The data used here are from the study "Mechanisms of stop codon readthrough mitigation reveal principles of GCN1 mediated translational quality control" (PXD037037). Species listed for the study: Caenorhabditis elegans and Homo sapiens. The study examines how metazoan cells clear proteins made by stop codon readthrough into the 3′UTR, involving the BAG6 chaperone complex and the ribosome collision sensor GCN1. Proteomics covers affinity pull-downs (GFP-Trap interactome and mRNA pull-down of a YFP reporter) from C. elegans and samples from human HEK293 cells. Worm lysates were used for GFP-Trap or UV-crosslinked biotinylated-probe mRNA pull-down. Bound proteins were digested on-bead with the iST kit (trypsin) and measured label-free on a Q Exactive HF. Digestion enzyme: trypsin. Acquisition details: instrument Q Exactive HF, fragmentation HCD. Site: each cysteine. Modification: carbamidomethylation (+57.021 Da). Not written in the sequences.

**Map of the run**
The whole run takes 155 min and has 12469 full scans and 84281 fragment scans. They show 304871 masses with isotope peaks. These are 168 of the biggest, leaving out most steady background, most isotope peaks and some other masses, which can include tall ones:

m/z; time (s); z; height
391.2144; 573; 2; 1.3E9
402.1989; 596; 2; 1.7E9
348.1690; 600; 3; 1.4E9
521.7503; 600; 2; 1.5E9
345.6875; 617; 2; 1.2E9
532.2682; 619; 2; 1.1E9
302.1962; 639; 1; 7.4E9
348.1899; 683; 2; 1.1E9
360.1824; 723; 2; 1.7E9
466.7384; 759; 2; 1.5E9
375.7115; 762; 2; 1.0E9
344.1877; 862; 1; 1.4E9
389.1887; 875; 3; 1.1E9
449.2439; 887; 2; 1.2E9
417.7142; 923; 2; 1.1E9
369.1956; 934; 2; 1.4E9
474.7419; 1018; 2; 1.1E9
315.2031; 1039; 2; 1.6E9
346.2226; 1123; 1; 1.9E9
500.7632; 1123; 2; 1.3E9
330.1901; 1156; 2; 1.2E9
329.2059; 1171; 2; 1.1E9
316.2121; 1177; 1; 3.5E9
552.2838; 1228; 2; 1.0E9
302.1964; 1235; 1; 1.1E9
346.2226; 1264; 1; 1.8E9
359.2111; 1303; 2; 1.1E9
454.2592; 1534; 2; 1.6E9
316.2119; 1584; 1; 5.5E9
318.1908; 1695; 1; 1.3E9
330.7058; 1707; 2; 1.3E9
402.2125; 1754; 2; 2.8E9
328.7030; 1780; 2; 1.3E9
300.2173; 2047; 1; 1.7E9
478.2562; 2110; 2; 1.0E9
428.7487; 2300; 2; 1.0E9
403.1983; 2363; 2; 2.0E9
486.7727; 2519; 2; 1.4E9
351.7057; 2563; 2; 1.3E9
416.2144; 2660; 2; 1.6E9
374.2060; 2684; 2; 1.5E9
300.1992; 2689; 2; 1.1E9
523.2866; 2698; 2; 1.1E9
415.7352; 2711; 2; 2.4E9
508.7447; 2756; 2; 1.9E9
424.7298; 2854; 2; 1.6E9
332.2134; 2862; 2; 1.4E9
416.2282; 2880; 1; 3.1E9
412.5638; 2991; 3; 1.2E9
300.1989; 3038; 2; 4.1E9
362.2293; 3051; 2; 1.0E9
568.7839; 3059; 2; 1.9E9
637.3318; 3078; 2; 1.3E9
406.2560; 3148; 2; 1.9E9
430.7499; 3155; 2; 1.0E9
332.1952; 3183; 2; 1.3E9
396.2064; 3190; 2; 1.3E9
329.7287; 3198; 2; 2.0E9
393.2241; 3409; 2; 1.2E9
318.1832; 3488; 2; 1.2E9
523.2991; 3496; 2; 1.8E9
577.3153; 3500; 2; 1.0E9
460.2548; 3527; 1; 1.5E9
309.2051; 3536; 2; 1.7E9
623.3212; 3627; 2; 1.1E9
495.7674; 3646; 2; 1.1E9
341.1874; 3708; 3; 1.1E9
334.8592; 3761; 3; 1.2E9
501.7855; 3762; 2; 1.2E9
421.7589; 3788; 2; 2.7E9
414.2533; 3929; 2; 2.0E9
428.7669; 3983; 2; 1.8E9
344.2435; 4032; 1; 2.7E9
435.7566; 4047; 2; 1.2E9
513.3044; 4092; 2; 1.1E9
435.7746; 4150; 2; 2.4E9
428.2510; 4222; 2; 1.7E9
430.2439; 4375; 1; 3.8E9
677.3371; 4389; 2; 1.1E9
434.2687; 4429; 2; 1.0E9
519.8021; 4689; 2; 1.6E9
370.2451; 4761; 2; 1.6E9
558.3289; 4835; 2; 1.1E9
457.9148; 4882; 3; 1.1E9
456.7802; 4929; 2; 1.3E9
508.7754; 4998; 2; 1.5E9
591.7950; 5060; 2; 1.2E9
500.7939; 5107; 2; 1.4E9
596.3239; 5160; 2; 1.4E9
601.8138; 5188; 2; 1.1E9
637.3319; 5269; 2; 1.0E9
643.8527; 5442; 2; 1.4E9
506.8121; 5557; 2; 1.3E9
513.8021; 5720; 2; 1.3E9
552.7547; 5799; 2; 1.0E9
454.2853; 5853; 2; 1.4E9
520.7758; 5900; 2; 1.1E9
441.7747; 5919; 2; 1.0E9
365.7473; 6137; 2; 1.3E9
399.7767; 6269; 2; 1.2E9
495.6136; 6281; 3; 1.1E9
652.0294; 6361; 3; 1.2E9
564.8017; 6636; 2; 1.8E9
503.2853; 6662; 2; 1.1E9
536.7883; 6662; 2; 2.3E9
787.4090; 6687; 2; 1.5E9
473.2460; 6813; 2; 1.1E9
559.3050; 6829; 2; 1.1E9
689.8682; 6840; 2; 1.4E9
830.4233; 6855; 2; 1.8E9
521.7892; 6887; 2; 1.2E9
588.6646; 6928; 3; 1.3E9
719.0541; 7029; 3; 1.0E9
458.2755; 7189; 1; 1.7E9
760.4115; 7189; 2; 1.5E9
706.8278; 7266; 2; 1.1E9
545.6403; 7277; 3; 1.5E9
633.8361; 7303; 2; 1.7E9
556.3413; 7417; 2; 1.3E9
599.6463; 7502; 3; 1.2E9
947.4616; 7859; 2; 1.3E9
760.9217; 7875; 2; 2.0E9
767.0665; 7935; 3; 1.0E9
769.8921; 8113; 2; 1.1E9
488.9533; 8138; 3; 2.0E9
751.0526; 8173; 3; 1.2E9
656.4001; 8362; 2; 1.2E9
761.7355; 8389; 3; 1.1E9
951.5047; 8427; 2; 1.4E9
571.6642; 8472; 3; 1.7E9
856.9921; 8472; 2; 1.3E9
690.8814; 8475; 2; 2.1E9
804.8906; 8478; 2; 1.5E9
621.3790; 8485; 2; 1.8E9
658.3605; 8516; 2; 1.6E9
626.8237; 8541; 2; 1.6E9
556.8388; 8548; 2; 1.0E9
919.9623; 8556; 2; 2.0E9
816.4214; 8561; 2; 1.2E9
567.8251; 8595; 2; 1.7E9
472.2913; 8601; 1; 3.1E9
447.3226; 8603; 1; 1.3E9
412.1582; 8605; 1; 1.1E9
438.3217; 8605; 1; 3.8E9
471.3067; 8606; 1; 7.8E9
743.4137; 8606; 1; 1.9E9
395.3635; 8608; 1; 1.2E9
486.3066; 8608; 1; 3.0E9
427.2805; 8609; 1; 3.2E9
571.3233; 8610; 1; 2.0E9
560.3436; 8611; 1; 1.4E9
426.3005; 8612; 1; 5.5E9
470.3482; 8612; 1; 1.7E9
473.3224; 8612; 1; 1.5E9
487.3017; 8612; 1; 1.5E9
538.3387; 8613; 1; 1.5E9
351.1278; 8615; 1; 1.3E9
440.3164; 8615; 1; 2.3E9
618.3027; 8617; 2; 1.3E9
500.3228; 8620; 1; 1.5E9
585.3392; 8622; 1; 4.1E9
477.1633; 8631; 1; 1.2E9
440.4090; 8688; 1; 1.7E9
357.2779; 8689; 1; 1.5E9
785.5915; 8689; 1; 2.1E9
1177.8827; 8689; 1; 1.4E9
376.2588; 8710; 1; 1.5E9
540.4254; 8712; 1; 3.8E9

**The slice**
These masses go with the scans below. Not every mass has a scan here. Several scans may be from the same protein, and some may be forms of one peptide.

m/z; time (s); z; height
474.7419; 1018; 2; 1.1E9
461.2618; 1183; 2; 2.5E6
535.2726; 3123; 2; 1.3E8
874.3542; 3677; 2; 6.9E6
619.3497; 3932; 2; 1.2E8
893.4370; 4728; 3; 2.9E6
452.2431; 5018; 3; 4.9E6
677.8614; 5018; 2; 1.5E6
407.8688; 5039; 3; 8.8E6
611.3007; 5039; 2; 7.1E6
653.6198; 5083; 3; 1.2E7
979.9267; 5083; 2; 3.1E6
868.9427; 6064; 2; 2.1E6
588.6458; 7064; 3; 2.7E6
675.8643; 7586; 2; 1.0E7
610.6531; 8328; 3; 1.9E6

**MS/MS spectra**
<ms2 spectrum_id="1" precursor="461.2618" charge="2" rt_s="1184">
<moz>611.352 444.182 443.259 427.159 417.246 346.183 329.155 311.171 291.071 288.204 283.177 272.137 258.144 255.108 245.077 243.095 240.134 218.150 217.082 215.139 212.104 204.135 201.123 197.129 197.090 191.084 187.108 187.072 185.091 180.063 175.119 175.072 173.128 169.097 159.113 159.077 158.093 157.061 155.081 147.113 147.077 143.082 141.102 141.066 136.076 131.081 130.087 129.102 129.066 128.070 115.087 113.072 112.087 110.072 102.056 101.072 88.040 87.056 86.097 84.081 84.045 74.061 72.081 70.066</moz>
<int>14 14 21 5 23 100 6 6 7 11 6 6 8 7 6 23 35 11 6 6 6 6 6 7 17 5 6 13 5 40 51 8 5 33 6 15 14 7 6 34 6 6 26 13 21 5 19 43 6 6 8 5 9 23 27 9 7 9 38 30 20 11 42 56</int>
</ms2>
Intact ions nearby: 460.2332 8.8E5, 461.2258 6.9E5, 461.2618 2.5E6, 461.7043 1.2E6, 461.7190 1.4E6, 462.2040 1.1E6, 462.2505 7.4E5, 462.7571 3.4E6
First choice: PAAAPAPAAGK [99%]
Annotated peaks: 70.066: imm(P), 129.102: y1-H2O, 240.134: b3, 147.113: y1, 169.097: b2, 84.081: imm(K-NH3), 141.102: a2, 443.259: y5, 130.087: y1-NH3, 611.352: y7, 258.144: y3-NH3, 204.135: y2, 283.177: a4, 311.171: b4, 187.108: y2-NH3

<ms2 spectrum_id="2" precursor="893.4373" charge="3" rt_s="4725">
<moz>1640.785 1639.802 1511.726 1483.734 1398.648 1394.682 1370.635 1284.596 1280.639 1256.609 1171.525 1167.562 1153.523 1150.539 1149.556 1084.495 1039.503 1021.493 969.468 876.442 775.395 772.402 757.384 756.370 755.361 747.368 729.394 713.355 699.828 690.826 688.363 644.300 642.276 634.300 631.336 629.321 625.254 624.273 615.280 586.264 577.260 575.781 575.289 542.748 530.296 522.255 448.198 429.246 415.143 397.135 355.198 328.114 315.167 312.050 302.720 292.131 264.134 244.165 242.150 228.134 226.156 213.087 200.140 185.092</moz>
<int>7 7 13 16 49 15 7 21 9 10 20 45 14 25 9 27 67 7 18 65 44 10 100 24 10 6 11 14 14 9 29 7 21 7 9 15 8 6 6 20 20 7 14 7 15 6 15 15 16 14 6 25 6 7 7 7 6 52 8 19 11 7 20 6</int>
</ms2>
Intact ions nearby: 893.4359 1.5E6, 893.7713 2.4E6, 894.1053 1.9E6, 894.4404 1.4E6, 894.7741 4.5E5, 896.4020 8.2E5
First choice: IERETQPDDSLNIQYTSGTTGQPK [99%]
Annotated peaks: 757.384: b6, 1039.503: y10, 876.442: y9, 244.165: y2, 1398.648: b12, 1167.562: y11, 775.395: y8, 688.363: y7, 1084.495: b9, 328.114: int PDD, 1150.539: y11-NH3, 756.370: b13++, 1284.596: b11, 642.276: int PDDSLN, 200.140: int LN-CO, 586.264: b10++, 1171.525: b10, 577.260: b10-H2O++, 228.134: int LN, 969.468: b8, 1483.734: a13, 415.143: int PDDS, 629.321: b5, 530.296: y5, 429.246: y4, 1394.682: y13, 699.828: b12++, 1153.523: b10-H2O, 575.289: y11-H2O++, 1511.726: b13, 226.156: y2-H2O, 1256.609: a11, 690.826: b12-H2O++, 1149.556: y11-H2O, 1280.639: y12, 631.336: y6, 242.150: int IQ, 213.087: int PD, 1639.802: b14, 292.131: int QY, 1021.493: y10-H2O, 634.300: b11-NH3++, 542.748: b9++, 575.781: y11-NH3++, 315.167: b5++, 747.368: b13-H2O++, 185.092: int PD-CO, 264.134: int QY-CO, 355.198: y3-NH3

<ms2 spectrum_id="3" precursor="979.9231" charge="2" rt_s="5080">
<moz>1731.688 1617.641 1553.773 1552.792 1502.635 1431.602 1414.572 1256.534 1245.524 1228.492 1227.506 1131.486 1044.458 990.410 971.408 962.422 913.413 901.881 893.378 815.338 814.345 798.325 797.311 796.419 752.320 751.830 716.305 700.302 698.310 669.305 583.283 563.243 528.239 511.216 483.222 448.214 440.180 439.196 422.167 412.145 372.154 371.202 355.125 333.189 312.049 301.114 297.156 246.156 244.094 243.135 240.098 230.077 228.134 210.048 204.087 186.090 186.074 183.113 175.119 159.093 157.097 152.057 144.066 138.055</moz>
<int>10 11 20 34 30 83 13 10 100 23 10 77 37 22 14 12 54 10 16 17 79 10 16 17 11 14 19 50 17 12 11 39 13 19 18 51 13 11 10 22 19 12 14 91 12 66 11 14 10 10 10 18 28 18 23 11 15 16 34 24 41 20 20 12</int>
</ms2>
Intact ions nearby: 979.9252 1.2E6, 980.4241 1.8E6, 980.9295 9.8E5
First choice: GVANDAWNSMVNHDDSAR [99%]
Annotated peaks: 1245.524: y11, 333.189: y3, 1431.602: y12, 814.345: y7, 1131.486: y10, 301.114: int AND, 913.413: y8, 448.214: y4, 700.302: y6, 157.097: b2, 563.243: y5, 1044.458: y9, 175.119: y1, 1502.635: y13, 228.134: b3, 159.093: imm(W), 1228.492: y11-NH3, 716.305: y12++, 372.154: int ANDA, 511.216: b6-NH3, 230.077: int ND, 797.311: y7-NH3, 893.378: y16-NH3++, 246.156: y2, 971.408: precursor-NH3++, 751.830: y13++, 440.180: b5-NH3, 1414.572: y12-NH3, 528.239: b6, 439.196: b5-H2O, 901.881: y16++, 1227.506: y11-H2O

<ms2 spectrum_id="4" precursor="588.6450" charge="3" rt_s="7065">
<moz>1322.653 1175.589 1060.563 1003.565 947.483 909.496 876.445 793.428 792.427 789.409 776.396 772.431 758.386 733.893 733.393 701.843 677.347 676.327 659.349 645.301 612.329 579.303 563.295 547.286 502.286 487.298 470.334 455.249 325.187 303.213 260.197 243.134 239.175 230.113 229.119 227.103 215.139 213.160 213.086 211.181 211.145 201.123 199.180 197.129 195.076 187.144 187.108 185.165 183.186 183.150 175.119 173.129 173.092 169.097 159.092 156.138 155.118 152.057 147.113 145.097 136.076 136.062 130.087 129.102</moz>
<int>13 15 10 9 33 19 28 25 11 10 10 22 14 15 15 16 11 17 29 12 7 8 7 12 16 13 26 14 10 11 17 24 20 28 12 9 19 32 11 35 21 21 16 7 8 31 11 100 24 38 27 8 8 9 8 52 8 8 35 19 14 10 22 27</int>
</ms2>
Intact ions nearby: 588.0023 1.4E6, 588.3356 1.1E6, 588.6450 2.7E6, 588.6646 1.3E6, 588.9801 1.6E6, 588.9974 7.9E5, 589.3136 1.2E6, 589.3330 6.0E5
First choice: VLTQFDIASLEEDRK [99%]
Annotated peaks: 185.165: a2, 147.113: y1, 947.483: y8, 213.160: b2, 876.445: y7, 129.102: y1-H2O, 130.087: y1-NH3, 676.327: y5, 1175.589: y10, 1322.653: y11, 547.286: y4, 303.213: y2, 789.409: y6, 776.396: y13++, 1060.563: y9, 579.303: y10-H2O++

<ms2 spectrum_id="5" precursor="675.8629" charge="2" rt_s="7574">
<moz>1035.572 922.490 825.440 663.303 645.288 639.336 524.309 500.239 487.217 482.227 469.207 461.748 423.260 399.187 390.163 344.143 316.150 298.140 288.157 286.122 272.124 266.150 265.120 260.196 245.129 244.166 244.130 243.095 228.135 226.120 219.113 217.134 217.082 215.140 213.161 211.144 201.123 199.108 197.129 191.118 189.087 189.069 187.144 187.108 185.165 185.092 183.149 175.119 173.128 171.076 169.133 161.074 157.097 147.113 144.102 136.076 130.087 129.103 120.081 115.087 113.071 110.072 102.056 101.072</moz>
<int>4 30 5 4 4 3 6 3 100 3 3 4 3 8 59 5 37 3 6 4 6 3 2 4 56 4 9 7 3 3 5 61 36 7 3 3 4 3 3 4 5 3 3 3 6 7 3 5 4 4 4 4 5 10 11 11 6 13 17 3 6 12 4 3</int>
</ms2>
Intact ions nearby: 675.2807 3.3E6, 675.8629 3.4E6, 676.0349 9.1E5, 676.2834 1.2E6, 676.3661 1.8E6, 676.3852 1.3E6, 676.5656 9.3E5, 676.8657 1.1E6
First choice: TDVLPSVDTYLK [99%]
Annotated peaks: 316.150: b3, 217.082: b2, 922.490: y8, 129.103: y1-H2O, 136.076: imm(Y), 147.113: y1, 399.187: int PSVD, 130.087: y1-NH3, 288.157: a3, 524.309: y4, 189.087: a2, 825.440: y7, 663.303: int PSVDTY, 260.196: y2, 1035.572: y9, 461.748: y8++, 639.336: y5, 423.260: y3, 500.239: int PSVDT, 298.140: b3-H2O

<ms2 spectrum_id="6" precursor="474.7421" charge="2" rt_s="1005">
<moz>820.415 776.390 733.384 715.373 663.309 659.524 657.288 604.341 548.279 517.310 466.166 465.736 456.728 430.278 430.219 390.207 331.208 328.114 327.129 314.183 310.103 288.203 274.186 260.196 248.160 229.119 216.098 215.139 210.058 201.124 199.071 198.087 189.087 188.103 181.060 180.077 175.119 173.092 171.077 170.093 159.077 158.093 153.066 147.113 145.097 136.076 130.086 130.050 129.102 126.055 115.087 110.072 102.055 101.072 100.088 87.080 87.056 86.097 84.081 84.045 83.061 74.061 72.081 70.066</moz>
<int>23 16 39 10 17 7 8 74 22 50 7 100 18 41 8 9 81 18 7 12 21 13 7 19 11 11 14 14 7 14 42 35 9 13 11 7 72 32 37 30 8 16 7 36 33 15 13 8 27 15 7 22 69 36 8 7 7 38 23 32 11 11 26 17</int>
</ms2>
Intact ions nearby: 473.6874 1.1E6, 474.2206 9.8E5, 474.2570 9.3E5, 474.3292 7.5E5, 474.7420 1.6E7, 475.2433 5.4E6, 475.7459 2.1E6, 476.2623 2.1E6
First choice: QSESSVGVR [99%]
Annotated peaks: 465.736: precursor-H2O++, 331.208: y3, 604.341: y6, 175.119: y1, 102.055: imm(E), 517.310: y5, 199.071: b2-NH3, 430.278: y4, 733.384: y7, 101.072: a1, 198.087: b2-H2O, 84.045: imm(E-H2O), 72.081: imm(V), 820.415: y8, 328.114: b3-NH3, 158.093: y1-NH3, 216.098: b2, 188.103: a2, 314.183: y3-NH3, 715.373: y7-H2O, 657.288: b7-H2O, 274.186: y2, 327.129: b3-H2O

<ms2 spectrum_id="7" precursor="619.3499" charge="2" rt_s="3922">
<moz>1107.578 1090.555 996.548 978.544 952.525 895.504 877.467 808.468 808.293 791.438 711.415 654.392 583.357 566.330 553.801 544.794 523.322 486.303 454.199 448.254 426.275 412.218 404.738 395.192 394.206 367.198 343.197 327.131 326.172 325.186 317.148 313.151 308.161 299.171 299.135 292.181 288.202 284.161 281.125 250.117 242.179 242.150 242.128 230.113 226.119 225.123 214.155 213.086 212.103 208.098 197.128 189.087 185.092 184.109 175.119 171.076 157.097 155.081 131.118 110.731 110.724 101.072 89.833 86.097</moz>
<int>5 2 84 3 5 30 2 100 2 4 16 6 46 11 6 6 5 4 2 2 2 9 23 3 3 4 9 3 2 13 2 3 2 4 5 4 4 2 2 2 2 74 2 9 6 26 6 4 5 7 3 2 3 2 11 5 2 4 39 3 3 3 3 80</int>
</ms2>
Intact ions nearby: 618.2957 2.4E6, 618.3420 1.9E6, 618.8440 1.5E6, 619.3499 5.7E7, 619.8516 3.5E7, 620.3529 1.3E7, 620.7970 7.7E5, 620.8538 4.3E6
First choice: IQTSPGAPPTLR [99%]
Annotated peaks: 808.468: y8, 996.548: y10, 86.097: imm(L/I), 242.150: b2, 583.357: y5, 895.504: y9, 225.123: b2-NH3, 404.738: y8++, 711.415: y7, 325.186: b3-H2O, 175.119: y1, 566.330: y5-NH3, 230.113: int QT, 343.197: b3, 412.218: b4-H2O, 226.119: int PGA, 553.801: y11-H2O++, 214.155: a2, 654.392: y6, 171.076: int TS-H2O, 299.135: int QTS-H2O, 212.103: int QT-H2O, 1107.578: y11-NH3, 791.438: y8-NH3, 155.081: int PG, 486.303: y4, 288.202: y2, 367.198: int APPT, 101.072: imm(Q), 185.092: int SP, 978.544: y10-H2O, 313.151: int SPGA, 157.097: int SP-CO, 448.254: y9++, 326.172: b3-NH3, 189.087: int TS, 317.148: int QTS

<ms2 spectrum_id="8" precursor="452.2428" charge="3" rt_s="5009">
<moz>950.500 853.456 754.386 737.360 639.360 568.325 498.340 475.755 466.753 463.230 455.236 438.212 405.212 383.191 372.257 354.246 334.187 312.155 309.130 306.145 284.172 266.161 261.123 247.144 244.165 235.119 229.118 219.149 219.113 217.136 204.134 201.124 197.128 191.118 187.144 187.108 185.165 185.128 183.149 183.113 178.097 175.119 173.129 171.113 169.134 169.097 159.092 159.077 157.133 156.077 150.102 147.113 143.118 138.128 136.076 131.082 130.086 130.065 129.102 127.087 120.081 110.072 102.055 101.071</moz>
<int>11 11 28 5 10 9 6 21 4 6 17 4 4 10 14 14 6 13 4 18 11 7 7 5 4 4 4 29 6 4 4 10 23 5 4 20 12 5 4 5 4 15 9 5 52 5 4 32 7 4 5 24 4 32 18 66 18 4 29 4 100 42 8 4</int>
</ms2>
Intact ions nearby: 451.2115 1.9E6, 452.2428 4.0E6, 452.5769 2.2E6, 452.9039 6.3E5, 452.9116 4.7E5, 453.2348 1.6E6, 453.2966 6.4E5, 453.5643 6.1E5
First choice: SAFVPVDAIGNHK [99%]
Annotated peaks: 120.081: imm(F), 131.082: a2, 169.134: int VP-CO, 110.072: imm(H), 159.077: b2, 219.149: int FV-CO, 129.102: y1-H2O, 754.386: y7, 147.113: y1, 197.128: int VP, 475.755: y9++, 306.145: b3, 130.086: y1-NH3, 455.236: y4, 312.155: int PVD, 284.172: y2, 950.500: y9, 853.456: y8, 383.191: int PVDA, 639.360: y6, 568.325: y5, 157.133: int AI-CO, 266.161: y2-H2O, 219.113: int AF, 191.118: int AF-CO, 737.360: y7-NH3, 247.144: int FV, 185.128: int AI, 171.113: int IG, 438.212: y4-NH3, 405.212: b4, 466.753: y9-H2O++, 143.118: int IG-CO, 309.130: int GNH

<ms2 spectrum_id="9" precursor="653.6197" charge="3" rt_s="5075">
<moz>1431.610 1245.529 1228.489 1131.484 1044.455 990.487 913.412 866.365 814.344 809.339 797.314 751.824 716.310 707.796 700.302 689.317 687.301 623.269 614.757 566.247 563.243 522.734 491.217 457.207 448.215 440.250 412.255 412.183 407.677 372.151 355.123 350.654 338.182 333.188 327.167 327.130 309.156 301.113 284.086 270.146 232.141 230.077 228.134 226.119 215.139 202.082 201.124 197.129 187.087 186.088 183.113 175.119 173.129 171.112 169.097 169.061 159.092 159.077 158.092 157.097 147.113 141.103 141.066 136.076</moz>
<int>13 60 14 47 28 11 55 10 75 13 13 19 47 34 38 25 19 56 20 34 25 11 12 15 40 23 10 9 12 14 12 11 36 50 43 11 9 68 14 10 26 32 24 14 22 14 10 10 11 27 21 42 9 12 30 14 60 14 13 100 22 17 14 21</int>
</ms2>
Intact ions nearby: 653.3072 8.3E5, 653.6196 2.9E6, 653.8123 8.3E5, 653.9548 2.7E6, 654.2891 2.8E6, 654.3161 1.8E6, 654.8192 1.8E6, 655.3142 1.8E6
Same neutral mass as scan 3, in a different charge state and at about the same time. Recurring here: that scan's y7, y8, y9, y10, y11, y12, y12++ and y13++.
First choice: GVANDAWNSMVNHDDSAR [99%]
Annotated peaks: 157.097: b2, 814.344: y7, 301.113: int AND, 1245.529: y11, 159.092: imm(W), 623.269: y11++, 913.412: y8, 333.188: y3, 1131.484: y10, 716.310: y12++, 175.119: y1, 448.215: y4, 700.302: y6, 707.796: y12-NH3++, 566.247: y10++, 230.077: int ND, 1044.455: y9, 186.088: int AN, 563.243: y5, 228.134: b3, 614.757: y11-NH3++, 751.824: y13++, 457.207: b5, 159.077: int SA, 372.151: int ANDA, 141.066: int SA-H2O, 202.082: int NS, 158.092: y1-NH3, 809.339: y14++, 1431.610: y12, 797.314: y7-NH3, 171.112: int VA, 407.677: y7++, 350.654: y6++, 522.734: y9++, 866.365: y15++

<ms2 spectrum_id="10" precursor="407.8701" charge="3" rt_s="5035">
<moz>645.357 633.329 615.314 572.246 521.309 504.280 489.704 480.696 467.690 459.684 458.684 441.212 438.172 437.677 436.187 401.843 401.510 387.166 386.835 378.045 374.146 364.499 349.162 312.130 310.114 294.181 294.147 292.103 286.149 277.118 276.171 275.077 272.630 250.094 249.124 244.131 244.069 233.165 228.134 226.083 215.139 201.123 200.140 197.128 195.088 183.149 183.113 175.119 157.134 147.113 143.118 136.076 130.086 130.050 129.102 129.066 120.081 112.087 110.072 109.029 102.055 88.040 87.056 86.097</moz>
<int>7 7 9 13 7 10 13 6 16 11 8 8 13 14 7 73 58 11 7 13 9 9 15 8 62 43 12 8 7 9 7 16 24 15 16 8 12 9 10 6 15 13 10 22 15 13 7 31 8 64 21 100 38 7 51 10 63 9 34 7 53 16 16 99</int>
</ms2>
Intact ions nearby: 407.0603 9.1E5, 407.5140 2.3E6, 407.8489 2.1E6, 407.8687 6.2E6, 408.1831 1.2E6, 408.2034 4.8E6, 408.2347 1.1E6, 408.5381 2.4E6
First choice: DGHVYENLFK [98%]
Annotated peaks: 136.076: imm(Y), 86.097: imm(L/I), 147.113: y1, 120.081: imm(F), 310.114: b3, 102.055: imm(E), 129.102: y1-H2O, 294.181: y2, 130.086: y1-NH3, 110.072: imm(H), 88.040: a1, 87.056: imm(N), 195.088: int GH, 572.246: b5, 200.140: int NL-CO, 504.280: y4-NH3, 228.134: int NL, 292.103: b3-H2O, 633.329: y5-NH3, 276.171: y2-H2O, 521.309: y4

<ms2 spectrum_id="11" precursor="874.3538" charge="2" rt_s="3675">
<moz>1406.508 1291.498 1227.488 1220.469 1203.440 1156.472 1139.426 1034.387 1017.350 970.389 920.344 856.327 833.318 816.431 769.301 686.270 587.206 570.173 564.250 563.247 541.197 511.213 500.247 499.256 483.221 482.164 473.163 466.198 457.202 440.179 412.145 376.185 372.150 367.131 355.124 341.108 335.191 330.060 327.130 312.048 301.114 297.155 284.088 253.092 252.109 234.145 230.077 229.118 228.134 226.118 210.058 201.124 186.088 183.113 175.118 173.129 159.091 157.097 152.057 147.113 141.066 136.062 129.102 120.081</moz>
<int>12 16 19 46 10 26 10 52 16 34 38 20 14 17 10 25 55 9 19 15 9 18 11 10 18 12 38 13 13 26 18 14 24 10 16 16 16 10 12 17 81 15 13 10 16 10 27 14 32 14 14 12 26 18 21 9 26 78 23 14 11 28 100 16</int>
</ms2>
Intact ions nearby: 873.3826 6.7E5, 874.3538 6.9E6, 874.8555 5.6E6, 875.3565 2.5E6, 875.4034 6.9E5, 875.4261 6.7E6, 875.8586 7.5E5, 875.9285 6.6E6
Against scan 3, this peptide measures about 211.14 Da lighter. The peaks in common include scan 3's b2 and b3. Shifted by that mass: scan 3's y9 to 833.318 (y7 here), y10 to 920.344 (y8 here), y11 to 1034.387 (y9 here), y12 to 1220.469 (y10 here), y13 to 1291.498 (y11 here).
First choice: GVANDAWNSM(ox)VNHDDS [99%]
Annotated peaks: 129.102: a2, 301.114: int AND, 157.097: b2, 587.206: y5, 1034.387: y9, 1220.469: y10, 920.344: y8, 473.163: y4, 970.389: y9-CH4SO, 228.134: b3, 230.077: int ND, 440.179: b5-NH3, 159.091: imm(W), 186.088: int AN, 1156.472: y10-CH4SO, 686.270: y6, 372.150: int ANDA, 511.213: b6-NH3, 252.109: int NH, 1291.498: y11, 1017.350: y9-NH3, 833.318: y7, 457.202: b5, 482.164: int NHDD, 1406.508: y12, 253.092: int HD, 1203.440: y10-NH3, 570.173: y5-NH3

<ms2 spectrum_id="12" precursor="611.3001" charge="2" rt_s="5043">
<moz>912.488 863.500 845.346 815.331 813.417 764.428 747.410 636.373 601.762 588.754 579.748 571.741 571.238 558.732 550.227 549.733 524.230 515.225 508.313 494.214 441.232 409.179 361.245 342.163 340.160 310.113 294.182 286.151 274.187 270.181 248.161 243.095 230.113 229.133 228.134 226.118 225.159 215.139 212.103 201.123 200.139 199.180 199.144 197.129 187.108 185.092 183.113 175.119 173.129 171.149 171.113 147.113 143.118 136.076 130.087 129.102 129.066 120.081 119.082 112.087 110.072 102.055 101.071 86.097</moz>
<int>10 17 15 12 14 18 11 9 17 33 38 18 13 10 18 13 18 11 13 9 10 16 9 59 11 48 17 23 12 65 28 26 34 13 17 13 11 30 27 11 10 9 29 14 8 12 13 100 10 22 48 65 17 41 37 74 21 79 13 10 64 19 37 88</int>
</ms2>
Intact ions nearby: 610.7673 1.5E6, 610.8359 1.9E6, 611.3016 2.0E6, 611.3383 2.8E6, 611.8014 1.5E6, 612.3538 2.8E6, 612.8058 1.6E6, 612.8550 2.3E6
The same neutral mass as scan 10, at another charge and at about the same time. The peaks in common include that scan's b3, y1 and y2.
First choice: DGHVYENLFK [98%]
Annotated peaks: 86.097: imm(L/I), 120.081: imm(F), 129.102: y1-H2O, 147.113: y1, 110.072: imm(H), 310.113: b3, 136.076: imm(Y), 130.087: y1-NH3, 102.055: imm(E), 294.182: y2, 409.179: b4, 813.417: y6, 815.331: b7, 912.488: y7
Likely also present: GATQVQQFLTK (2+, m/z 610.84): 129.066: b2, 230.113: b3, 248.161: y2, 361.245: y3, 508.313: y4, 636.373: y5, 764.428: y6, 863.500: y7

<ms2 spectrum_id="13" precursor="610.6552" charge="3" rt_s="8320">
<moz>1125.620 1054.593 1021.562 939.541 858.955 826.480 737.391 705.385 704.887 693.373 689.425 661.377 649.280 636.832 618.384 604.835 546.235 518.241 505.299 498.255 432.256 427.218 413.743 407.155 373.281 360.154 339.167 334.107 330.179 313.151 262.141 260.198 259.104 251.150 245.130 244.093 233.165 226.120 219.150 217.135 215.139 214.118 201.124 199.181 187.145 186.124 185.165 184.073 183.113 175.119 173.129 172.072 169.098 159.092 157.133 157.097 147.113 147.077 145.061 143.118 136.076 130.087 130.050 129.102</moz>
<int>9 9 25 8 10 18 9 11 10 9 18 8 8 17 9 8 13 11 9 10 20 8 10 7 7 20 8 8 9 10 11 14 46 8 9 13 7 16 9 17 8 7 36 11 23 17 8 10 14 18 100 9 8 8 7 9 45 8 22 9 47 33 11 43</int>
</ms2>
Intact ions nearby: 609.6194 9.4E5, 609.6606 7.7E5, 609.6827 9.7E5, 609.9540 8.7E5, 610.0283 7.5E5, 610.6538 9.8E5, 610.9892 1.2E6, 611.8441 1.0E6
First choice: SGNVSLM(ox)ADLHALTSGLK [99%]
Annotated peaks: 259.104: b3, 147.113: y1, 129.102: y1-H2O, 130.087: y1-NH3, 145.061: b2, 689.425: y7, 826.480: y8, 636.832: y12++, 260.198: y2, 413.743: y8++, 693.373: y13++, 618.384: y6, 505.299: y5, 1054.593: y10, 1125.620: y11, 661.377: y13-CH4SO++, 334.107: int M(ox)AD, 604.835: y12-CH4SO++

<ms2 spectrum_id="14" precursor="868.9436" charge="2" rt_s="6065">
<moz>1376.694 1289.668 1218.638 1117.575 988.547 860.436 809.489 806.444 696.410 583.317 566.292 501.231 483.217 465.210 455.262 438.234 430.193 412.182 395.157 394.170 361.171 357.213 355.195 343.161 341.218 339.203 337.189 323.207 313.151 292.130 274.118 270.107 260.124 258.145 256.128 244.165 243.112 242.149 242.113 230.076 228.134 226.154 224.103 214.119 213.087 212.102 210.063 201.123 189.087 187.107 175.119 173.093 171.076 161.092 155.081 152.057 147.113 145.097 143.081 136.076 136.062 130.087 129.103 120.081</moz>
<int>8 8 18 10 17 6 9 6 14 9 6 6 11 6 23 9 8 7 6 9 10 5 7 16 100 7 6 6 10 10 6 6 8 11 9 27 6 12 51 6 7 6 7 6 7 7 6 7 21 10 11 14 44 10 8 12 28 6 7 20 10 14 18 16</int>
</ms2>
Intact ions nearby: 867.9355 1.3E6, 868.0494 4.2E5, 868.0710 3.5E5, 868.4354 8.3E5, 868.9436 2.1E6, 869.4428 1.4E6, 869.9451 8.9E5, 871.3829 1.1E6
First choice: none found

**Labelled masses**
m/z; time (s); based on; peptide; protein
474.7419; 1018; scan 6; QSESSVGVR; mrpl-34
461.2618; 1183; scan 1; PAAAPAPAAGK; DNA-binding protein (G5EF90)
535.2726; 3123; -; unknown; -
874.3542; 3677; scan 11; GVANDAWNSM(ox)VNHDDS; col-80
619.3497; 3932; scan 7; IQTSPGAPPTLR; F01G4.6
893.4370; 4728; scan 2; IERETQPDDSLNIQYTSGTTGQPK; acs-1
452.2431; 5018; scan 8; SAFVPVDAIGNHK; DNA-binding protein (G5EF90)
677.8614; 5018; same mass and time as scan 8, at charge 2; SAFVPVDAIGNHK; DNA-binding protein (G5EF90)
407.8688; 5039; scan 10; DGHVYENLFK; acox-1.1 (or a close relative)
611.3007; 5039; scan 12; DGHVYENLFK; acox-1.1 (or a close relative)
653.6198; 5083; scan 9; GVANDAWNSMVNHDDSAR; col-80
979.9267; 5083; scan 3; GVANDAWNSMVNHDDSAR; col-80
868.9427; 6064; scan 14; unknown; -
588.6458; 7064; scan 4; VLTQFDIASLEEDRK; acs-1
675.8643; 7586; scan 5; TDVLPSVDTYLK; acox-1.1
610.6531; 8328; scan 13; SGNVSLM(ox)ADLHALTSGLK; acox-1.1

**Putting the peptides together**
- Scans 1 and 8: 2 peptides of DNA-binding protein (CELE_K01D12.15, G5EF90). These scans cover residues 5-17 and 59-69 of its 84 residues.
- Scans 2 and 4: 2 peptides of Medium-chain acyl-CoA ligase ACSF2, mitochondrial (acs-1, Q9UAV8). These scans cover residues 11-25 and 246-269 of its 623 residues.
- Scans 3, 9 and 11: 2 peptides of Putative cuticle collagen 80 (col-80, Q09456). These scans cover residues 47-64 of its 317 residues.
- Scans 5, 10, 12 and 13: 3 peptides of Acyl-coenzyme A oxidase acox-1.1 (acox-1.1, O62140). These scans cover residues 374-391, 633-642 and 652-663 of its 674 residues. 1 of the peptides could also come from a close relative.